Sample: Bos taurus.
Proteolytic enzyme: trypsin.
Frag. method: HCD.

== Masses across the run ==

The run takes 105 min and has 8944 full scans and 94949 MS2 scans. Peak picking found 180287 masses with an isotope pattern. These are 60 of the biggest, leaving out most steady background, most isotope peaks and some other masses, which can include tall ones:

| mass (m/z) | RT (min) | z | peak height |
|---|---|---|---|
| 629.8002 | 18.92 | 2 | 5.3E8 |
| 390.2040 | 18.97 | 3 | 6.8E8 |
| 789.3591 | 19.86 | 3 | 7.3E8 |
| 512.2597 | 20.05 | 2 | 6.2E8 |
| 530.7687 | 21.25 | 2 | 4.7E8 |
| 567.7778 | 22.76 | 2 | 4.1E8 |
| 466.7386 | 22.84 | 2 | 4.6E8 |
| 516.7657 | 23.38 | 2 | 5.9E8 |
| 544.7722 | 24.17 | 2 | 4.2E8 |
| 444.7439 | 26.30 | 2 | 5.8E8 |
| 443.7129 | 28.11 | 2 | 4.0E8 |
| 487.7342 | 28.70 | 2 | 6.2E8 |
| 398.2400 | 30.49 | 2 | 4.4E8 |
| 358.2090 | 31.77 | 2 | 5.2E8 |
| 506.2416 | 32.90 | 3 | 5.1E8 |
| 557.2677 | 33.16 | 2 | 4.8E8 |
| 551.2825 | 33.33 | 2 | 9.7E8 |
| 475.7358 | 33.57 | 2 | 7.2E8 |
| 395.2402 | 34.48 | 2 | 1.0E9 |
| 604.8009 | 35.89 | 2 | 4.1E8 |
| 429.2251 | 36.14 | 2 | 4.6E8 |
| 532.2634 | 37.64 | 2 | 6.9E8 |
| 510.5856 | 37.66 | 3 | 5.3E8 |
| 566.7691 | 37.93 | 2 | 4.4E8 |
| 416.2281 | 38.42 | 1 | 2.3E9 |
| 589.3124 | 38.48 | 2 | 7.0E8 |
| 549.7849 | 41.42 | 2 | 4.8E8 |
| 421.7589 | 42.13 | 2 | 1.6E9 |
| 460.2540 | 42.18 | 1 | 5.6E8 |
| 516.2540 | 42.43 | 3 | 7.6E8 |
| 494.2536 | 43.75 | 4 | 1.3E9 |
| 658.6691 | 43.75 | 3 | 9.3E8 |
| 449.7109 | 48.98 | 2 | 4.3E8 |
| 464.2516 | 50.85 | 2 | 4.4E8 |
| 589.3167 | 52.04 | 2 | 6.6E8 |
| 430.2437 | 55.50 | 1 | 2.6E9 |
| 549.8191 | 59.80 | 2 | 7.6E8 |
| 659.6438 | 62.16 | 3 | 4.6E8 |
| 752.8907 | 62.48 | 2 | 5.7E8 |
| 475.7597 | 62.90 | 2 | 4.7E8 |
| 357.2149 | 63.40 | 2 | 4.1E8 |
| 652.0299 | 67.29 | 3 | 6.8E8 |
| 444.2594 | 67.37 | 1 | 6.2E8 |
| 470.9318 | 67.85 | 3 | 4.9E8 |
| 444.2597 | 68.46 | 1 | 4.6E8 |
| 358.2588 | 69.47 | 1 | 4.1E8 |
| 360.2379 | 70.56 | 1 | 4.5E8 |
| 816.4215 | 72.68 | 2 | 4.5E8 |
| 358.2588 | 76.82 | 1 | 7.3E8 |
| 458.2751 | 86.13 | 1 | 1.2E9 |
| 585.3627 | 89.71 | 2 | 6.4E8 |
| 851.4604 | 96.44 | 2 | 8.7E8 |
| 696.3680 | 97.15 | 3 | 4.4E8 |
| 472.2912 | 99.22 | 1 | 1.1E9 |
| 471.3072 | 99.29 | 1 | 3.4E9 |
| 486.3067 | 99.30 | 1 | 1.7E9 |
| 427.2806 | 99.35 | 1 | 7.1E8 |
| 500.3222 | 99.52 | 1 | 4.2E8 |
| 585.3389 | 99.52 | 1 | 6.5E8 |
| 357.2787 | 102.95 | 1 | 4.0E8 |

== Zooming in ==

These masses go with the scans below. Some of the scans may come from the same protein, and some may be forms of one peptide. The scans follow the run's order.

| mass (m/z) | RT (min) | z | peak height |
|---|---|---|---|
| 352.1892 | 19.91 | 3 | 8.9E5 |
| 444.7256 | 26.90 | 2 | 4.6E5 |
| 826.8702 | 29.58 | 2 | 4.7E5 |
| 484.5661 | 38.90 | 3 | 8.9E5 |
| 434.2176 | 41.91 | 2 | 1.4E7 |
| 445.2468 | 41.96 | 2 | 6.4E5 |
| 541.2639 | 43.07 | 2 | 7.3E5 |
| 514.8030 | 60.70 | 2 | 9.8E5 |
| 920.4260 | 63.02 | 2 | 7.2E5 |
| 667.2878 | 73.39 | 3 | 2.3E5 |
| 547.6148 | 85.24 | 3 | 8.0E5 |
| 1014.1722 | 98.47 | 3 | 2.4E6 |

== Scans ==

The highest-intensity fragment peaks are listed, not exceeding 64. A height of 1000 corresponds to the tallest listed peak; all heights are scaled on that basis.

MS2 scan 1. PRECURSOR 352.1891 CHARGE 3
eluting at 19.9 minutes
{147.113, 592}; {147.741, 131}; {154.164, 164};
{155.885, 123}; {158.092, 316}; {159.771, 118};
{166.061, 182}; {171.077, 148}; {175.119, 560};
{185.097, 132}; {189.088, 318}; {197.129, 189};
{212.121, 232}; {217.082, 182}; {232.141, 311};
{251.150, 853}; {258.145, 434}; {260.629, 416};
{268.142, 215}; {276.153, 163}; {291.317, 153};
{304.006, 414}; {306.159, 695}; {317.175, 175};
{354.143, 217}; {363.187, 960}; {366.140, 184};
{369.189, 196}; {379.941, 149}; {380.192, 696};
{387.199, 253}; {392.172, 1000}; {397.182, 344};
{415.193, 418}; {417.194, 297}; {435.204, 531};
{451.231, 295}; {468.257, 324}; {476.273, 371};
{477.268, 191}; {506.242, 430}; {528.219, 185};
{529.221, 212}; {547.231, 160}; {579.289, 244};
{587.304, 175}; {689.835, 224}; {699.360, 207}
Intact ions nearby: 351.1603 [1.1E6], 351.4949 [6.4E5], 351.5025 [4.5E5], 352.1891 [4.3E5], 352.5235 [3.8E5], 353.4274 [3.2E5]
Putative peptide: LHEAQLSEK (almost certain, 99%)
Protein: Nuclear pore complex protein Nup155 (NUP155, A0A3Q1M9F3)
Peak identities: 147.11 -> y1 +K, 276.15 -> y2 +E, 363.19 -> y3 +S, 476.27 -> y4 +L, 251.15 -> b2 +LH, 380.19 -> b3 +E, 451.23 -> b4 +A, 579.29 -> b5 +Q, 258.15 -> y2-H2O, 587.30 -> y5-NH3

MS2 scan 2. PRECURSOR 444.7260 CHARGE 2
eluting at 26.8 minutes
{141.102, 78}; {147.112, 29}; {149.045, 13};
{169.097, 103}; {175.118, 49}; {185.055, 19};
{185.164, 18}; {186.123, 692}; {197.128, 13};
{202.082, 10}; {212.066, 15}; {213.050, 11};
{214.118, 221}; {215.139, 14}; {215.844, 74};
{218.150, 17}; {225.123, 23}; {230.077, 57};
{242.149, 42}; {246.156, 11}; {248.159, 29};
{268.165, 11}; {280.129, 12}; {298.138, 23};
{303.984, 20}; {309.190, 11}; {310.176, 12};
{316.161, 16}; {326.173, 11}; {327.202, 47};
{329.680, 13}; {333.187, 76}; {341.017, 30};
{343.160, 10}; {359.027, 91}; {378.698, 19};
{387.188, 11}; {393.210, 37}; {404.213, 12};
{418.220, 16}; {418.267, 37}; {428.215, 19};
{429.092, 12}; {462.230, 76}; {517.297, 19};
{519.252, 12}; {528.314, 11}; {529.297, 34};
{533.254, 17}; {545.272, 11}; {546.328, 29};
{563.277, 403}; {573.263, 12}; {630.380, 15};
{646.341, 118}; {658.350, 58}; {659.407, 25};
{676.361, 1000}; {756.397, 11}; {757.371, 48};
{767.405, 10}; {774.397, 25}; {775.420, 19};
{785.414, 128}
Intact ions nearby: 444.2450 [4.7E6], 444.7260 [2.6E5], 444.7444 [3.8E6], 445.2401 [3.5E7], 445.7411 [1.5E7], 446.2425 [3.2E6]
Putative peptide: PDITEASR (almost certain, 98%)
Protein: Lactoylglutathione lyase (LOC101905254, A0A3Q1LS06)
Peak identities: 175.12 -> y1 +R, 333.19 -> y3 +AS, 462.23 -> y4 +E, 563.28 -> y5 +T, 676.36 -> y6 +I, 326.17 -> b3 +PDI, 316.16 -> y3-NH3, 545.27 -> y5-H2O, 658.35 -> y6-H2O, 329.68 -> y6-H2O²⁺, 387.19 -> y7-H2O²⁺, 197.13 -> IT-H2O internal, 215.14 -> IT internal

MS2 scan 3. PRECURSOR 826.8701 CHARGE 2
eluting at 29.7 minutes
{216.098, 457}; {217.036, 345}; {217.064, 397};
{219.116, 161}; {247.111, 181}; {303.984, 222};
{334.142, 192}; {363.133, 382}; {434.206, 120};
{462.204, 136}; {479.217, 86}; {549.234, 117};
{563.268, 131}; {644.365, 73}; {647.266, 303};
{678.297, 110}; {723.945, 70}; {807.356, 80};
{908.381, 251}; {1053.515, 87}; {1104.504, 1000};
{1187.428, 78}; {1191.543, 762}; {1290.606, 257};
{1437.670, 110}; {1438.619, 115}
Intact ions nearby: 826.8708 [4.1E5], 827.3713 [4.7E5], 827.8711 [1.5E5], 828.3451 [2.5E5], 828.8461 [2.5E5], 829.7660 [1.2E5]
Putative peptide: SQM[Oxidation]VSPVTEDATEDK (almost certain, 99%)
Protein: Transmembrane p24 trafficking protein family member 8 (TMED8, E1BNI6)
Peak identities: 563.27 -> y5, 678.30 -> y6 +D, 908.38 -> y8 +TE, 1104.50 -> y10 +PV, 1191.54 -> y11 +S, 1290.61 -> y12 +V, 216.10 -> b2 +SQ, 363.13 -> b3 +M[Oxidation], 462.20 -> b4 +V, 549.23 -> b5 +S, 434.21 -> a4, 219.12 -> M[Oxidation]V-CO internal, 247.11 -> M[Oxidation]V internal, 334.14 -> M[Oxidation]VS internal

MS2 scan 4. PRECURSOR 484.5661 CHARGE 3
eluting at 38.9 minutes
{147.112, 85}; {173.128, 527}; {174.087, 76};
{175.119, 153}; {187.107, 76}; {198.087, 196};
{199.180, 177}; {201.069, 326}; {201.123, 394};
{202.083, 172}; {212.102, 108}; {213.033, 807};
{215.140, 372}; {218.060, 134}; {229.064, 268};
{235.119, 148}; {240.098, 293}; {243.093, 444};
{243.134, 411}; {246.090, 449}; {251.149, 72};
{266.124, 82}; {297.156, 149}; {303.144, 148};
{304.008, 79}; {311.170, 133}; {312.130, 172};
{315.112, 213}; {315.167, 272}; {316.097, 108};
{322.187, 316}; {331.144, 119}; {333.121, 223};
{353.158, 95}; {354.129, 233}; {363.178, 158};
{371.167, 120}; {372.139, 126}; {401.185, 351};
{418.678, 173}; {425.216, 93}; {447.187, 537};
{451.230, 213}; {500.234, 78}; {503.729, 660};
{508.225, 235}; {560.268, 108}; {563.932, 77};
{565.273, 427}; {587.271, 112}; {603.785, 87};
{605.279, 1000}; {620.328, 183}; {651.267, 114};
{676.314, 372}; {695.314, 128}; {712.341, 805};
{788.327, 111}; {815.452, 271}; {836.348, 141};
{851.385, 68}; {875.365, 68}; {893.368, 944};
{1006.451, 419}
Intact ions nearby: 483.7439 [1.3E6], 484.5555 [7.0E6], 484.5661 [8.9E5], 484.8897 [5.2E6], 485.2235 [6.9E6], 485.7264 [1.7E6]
Putative peptide: VASEEAVEADQFR selected as M+1 (more likely than not, 65%); alternatively another sequence or form (less likely, 35%)
Protein: Protein phosphatase 2 scaffold subunit Abeta (PPP2R1B, A0AAA9T6W7), if the peptide is right
Peak identities: 175.12 -> y1 +R, 322.19 -> y2 +F, 565.27 -> y4 +DQ, 676.31 -> y12²⁺, 587.27 -> b6

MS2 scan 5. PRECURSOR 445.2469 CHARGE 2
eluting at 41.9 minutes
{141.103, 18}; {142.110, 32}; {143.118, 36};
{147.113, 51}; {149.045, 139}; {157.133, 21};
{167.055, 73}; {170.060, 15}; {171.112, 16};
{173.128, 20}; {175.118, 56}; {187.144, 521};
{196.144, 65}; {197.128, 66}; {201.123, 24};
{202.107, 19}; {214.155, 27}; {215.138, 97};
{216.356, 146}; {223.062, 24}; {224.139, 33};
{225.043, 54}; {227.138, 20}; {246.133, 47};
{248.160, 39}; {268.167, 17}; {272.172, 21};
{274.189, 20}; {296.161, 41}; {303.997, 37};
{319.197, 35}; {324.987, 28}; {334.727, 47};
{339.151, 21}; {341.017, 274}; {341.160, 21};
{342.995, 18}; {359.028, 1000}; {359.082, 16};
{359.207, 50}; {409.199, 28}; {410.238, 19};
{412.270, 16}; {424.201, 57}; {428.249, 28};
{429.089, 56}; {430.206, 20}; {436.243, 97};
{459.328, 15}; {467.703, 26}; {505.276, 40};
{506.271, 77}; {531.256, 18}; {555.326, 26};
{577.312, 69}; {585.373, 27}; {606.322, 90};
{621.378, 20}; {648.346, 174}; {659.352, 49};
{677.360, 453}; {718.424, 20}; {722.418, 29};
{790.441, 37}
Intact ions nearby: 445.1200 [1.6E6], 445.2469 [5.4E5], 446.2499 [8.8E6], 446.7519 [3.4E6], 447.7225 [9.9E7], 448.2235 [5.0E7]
Putative peptide: QLAAFSPR (highly likely, 90%)
Protein: Transmembrane protein 201 (TMEM201, Q32PF0)
Peak identities: 175.12 -> y1 +R, 272.17 -> y2 +P, 359.21 -> y3 +S, 506.27 -> y4 +F, 577.31 -> y5 +A, 648.35 -> y6 +A, 224.14 -> b2-H2O, 296.16 -> b3-NH3, 214.16 -> a2, 436.24 -> precursor-H2O²⁺

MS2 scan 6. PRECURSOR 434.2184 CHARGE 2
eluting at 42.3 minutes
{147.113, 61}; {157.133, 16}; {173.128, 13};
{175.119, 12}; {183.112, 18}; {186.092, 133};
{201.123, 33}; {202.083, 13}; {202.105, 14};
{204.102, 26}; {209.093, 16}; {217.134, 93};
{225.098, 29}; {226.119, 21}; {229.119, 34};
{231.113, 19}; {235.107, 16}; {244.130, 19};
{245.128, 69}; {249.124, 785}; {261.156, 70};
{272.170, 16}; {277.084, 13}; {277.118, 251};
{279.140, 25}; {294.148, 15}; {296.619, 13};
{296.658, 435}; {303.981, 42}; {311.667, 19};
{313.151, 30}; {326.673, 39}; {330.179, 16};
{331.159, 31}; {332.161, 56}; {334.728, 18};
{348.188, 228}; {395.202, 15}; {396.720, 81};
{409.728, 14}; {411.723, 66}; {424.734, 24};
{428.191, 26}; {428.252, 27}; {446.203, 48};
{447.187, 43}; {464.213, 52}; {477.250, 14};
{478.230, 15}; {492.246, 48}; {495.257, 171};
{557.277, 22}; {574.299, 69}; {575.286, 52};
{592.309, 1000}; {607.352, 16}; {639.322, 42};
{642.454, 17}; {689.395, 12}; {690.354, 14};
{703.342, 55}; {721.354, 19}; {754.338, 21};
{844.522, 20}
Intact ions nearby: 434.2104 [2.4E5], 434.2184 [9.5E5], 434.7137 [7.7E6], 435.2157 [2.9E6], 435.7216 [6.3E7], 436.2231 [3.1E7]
Putative peptide: LDFPTM[Oxidation]K (almost certain, 99%)
Protein: Lactoylglutathione lyase (LOC101905254, A0A3Q1LS06)
Peak identities: 147.11 -> y1 +K, 294.15 -> y2 +M[Oxidation], 395.20 -> y3 +T, 492.25 -> y4 +P, 639.32 -> y5 +F, 754.34 -> y6 +D, 229.12 -> b2 +LD, 277.12 -> y2-NH3, 428.25 -> y4-CH4SO, 201.12 -> a2, 348.19 -> a3

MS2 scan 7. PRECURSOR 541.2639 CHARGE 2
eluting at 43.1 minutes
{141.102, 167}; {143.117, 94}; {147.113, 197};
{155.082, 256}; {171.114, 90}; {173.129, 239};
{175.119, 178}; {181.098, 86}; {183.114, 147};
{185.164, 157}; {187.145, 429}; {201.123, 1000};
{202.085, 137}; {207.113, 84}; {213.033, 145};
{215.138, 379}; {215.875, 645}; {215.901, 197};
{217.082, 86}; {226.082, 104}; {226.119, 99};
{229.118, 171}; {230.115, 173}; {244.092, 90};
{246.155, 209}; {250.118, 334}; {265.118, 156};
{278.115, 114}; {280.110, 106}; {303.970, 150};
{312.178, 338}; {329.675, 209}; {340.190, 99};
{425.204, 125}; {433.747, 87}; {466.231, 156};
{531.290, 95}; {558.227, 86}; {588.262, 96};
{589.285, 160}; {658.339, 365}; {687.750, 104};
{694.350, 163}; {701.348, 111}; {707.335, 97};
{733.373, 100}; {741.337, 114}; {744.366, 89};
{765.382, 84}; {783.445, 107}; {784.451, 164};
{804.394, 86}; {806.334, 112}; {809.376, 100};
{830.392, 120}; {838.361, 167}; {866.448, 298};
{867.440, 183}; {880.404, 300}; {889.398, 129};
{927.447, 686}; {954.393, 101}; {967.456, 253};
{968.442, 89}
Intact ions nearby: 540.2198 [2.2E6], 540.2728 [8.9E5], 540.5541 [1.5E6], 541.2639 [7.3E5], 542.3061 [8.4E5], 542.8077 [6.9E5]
Putative peptide: GPPELYYDK (highly likely, 90%)
Protein: 18S rRNA (guanine-N(7))-methyltransferase (BUD23, Q58DP0)
Peak identities: 147.11 -> y1 +K, 425.20 -> y3 +YD, 588.26 -> y4 +Y, 701.35 -> y5 +L, 830.39 -> y6 +E, 927.45 -> y7 +P, 155.08 -> b2 +GP

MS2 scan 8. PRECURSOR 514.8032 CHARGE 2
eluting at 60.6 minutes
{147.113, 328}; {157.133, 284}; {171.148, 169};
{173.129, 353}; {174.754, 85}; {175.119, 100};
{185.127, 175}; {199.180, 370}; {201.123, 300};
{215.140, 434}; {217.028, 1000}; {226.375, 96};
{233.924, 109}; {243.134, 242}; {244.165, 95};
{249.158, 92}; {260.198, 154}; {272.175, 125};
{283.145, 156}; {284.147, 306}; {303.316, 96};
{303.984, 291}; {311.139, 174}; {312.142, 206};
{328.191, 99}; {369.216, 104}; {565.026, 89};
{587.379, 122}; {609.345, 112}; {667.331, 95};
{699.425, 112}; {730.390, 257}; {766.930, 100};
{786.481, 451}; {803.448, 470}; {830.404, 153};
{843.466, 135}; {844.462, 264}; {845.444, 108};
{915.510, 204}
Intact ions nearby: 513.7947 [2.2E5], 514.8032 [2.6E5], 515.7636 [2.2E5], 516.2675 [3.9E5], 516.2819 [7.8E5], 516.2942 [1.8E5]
Putative peptide: LEAQLVDLK (more likely than not, 75%); alternatively another sequence or form (less likely, 25%)
Protein: Golgi-associated PDZ and coiled-coil motif-containing protein (GOPC, A0AAA9SHT3), if the peptide is right
Peak identities: 147.11 -> y1 +K, 260.20 -> y2 +L, 587.38 -> y5 +LVD, 786.48 -> y7 +AQ, 915.51 -> y8 +E, 243.13 -> b2 +LE, 215.14 -> a2

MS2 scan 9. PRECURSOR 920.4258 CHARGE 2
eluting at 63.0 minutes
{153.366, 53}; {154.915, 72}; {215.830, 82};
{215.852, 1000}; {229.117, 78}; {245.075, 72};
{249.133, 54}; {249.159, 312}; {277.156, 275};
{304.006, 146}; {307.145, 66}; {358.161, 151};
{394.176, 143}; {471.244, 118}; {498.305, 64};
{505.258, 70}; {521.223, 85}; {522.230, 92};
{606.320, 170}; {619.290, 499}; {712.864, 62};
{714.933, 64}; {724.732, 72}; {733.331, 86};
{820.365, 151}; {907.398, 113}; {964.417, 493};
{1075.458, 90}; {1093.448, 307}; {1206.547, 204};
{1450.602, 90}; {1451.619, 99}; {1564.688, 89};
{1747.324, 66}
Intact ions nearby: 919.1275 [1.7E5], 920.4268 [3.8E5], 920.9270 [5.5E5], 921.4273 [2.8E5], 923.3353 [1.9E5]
Putative peptide: LYLDELEGSSNPGASC[Carbamidomethyl]K (almost certain, 99%)
Protein: Golgi-associated PDZ and coiled-coil motif-containing protein (GOPC, A0AAA9SHT3)
Peak identities: 307.15 -> y2 +C[Carbamidomethyl]K, 394.18 -> y3 +S, 522.23 -> y5 +GA, 619.29 -> y6 +P, 733.33 -> y7 +N, 820.37 -> y8 +S, 907.40 -> y9 +S, 964.42 -> y10 +G, 1093.45 -> y11 +E, 1206.55 -> y12 +L, 1450.60 -> y14 +DE, 277.16 -> b2 +LY, 505.26 -> b4 +LD, 1075.46 -> y11-H2O, 249.16 -> a2, 229.12 -> LD internal, 245.08 -> DE internal, 358.16 -> LDE internal, 471.24 -> LDEL internal, 521.22 -> YLDE internal

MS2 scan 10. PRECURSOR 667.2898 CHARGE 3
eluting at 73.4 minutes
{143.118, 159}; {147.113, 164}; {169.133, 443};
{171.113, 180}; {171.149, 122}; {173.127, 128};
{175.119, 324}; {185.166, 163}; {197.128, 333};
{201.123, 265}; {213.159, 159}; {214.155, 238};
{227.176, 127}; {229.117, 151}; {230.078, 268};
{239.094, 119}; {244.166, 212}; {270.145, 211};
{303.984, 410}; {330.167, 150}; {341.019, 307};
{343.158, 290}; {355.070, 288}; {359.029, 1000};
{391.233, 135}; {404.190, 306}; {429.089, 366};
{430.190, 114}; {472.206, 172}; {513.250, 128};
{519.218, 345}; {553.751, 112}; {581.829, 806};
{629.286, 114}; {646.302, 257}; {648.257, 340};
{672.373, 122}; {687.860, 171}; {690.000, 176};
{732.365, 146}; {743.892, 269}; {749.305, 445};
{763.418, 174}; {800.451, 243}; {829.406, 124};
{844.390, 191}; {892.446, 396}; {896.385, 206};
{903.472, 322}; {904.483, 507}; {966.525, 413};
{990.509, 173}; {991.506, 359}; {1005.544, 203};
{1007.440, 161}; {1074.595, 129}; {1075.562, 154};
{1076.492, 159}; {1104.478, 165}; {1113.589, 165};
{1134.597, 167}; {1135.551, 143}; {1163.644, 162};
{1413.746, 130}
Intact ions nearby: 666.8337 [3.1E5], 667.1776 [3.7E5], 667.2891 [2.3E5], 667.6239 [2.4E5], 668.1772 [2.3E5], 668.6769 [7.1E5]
Putative peptide: TPYHFPTMEFTEN[Deamidated]NDR (almost certain, 98%)
Protein: Clusterin (CLU, P17697)
Peak identities: 175.12 -> y1 +R, 404.19 -> y3 +ND, 519.22 -> y4 +N[Deamidated], 648.26 -> y5 +E, 749.31 -> y6 +T, 896.39 -> y7 +F, 646.30 -> b5, 844.39 -> b7 +PT, 1104.48 -> b9 +ME, 171.11 -> a2, 1076.49 -> a9

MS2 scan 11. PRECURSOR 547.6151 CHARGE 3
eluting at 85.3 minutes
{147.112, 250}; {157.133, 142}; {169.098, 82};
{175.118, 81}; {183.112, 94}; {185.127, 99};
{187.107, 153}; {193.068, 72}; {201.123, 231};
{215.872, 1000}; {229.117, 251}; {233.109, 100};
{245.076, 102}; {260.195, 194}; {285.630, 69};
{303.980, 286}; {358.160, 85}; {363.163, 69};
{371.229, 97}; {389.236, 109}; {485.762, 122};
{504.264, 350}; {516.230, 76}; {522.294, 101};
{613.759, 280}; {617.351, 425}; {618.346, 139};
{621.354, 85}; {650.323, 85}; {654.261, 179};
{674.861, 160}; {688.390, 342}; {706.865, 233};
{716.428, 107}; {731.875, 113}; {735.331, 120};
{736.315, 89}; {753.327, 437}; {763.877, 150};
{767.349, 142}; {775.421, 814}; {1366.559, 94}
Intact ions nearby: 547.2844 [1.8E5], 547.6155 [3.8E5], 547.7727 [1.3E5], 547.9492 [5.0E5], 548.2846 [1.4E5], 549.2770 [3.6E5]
Putative peptide: VDGHSWALSAIDELK (almost certain, 99%)
Protein: Nuclear pore complex protein Nup155 (NUP155, A0A3Q1M9F3)
Peak identities: 147.11 -> y1 +K, 260.20 -> y2 +L, 389.24 -> y3 +E, 504.26 -> y4 +D, 617.35 -> y5 +I, 688.39 -> y6 +A, 775.42 -> y7 +S, 753.33 -> b7, 371.23 -> y3-H2O, 735.33 -> b7-H2O, 187.11 -> a2, 157.13 -> AL-CO internal, 183.11 -> LS-H2O internal, 185.13 -> AL internal, 201.12 -> LS internal, 229.12 -> ID internal, 245.08 -> DE internal, 358.16 -> IDE internal

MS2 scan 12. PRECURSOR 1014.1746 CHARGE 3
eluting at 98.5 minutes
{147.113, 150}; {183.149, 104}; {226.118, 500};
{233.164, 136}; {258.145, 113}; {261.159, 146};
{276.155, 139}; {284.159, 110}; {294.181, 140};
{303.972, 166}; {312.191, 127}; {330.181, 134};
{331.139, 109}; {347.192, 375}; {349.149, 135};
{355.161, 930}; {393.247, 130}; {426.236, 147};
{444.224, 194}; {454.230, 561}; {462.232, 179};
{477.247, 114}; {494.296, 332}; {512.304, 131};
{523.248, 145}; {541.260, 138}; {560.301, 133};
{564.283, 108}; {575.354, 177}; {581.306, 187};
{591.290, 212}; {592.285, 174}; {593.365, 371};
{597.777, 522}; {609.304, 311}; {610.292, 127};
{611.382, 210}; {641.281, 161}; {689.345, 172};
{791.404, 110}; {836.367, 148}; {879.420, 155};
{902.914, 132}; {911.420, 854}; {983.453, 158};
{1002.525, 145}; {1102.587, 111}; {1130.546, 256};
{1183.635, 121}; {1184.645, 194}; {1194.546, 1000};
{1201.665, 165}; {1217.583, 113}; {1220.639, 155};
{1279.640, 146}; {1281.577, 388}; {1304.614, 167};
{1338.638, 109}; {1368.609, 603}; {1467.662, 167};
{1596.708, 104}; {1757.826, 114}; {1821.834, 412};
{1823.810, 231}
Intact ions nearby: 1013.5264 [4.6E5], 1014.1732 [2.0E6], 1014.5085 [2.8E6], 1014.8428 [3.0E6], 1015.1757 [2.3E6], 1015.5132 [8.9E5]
Putative peptide: LFNSFPITVTVPQEVSSPNFM[Oxidation]ENVAEK (almost certain, 99%)
Protein: Clusterin (CLU, P17697)
Peak identities: 147.11 -> y1 +K, 276.16 -> y2 +E, 347.19 -> y3 +A, 560.30 -> y5 +NV, 689.35 -> y6 +E, 983.45 -> y8 +FM[Oxidation], 1194.55 -> y10 +PN, 597.78 -> y10²⁺, 1281.58 -> y11 +S, 1368.61 -> y12 +S, 1467.66 -> y13 +V, 1596.71 -> y14 +E, 1821.83 -> y16 +PQ, 911.42 -> y16²⁺, 261.16 -> b2 +LF, 462.23 -> b4 +NS, 609.30 -> b5 +F, 258.15 -> y2-H2O, 1130.55 -> y10-CH4SO, 1217.58 -> y11-CH4SO, 1304.61 -> y12-CH4SO, 1757.83 -> y16-CH4SO, 879.42 -> y16-CH4SO²⁺, 902.91 -> y16-NH3²⁺, 444.22 -> b4-H2O, 591.29 -> b5-H2O, 1002.53 -> b9-NH3, 1102.59 -> b10-H2O, 1201.67 -> b11-H2O, 233.16 -> a2, 581.31 -> a5, 226.12 -> PQ internal, 294.18 -> PIT-H2O internal, 312.19 -> PIT internal, 331.14 -> FNS-H2O internal, 349.15 -> FNS internal, 355.16 -> PQE internal, 426.24 -> TVPQ internal, 454.23 -> VPQE internal, 512.30 -> PITVT internal, 541.26 -> PQEVS internal

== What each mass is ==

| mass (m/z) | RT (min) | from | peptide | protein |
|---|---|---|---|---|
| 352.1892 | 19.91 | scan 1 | LHEAQLSEK | NUP155 |
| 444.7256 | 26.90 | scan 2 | PDITEASR | Lactoylglutathione lyase (A0A3Q1LS06) |
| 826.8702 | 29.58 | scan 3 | SQM[Oxidation]VSPVTEDATEDK | TMED8 |
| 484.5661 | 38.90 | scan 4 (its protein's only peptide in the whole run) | VASEEAVEADQFR selected as M+1 (uncertain) | PPP2R1B, if the peptide is right (rests on one peptide) |
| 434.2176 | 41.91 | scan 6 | LDFPTM[Oxidation]K | Lactoylglutathione lyase (A0A3Q1LS06) |
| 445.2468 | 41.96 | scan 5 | QLAAFSPR | TMEM201 |
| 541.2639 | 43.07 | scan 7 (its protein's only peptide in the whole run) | GPPELYYDK | BUD23 (rests on one peptide) |
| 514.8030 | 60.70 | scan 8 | LEAQLVDLK (uncertain) | GOPC, if the peptide is right |
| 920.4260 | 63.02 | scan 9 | LYLDELEGSSNPGASC[Carbamidomethyl]K | GOPC |
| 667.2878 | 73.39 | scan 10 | TPYHFPTMEFTEN[Deamidated]NDR | CLU |
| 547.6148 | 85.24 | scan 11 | VDGHSWALSAIDELK | NUP155 |
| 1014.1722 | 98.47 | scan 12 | LFNSFPITVTVPQEVSSPNFM[Oxidation]ENVAEK | CLU |

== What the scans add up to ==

- Scans 1 and 11: 2 peptides of Nuclear pore complex protein Nup155 (NUP155, A0A3Q1M9F3). These scans cover residues 512-526 and 825-833 of its 1449 residues.
- Scans 2 and 6: 2 peptides of Lactoylglutathione lyase (LOC101905254, A0A3Q1LS06). These scans cover residues 61-67 and 167-174 of its 198 residues.
- Scans 10 and 12: 2 peptides of Clusterin (CLU, P17697). These scans cover residues 259-274 and 401-427 of its 439 residues.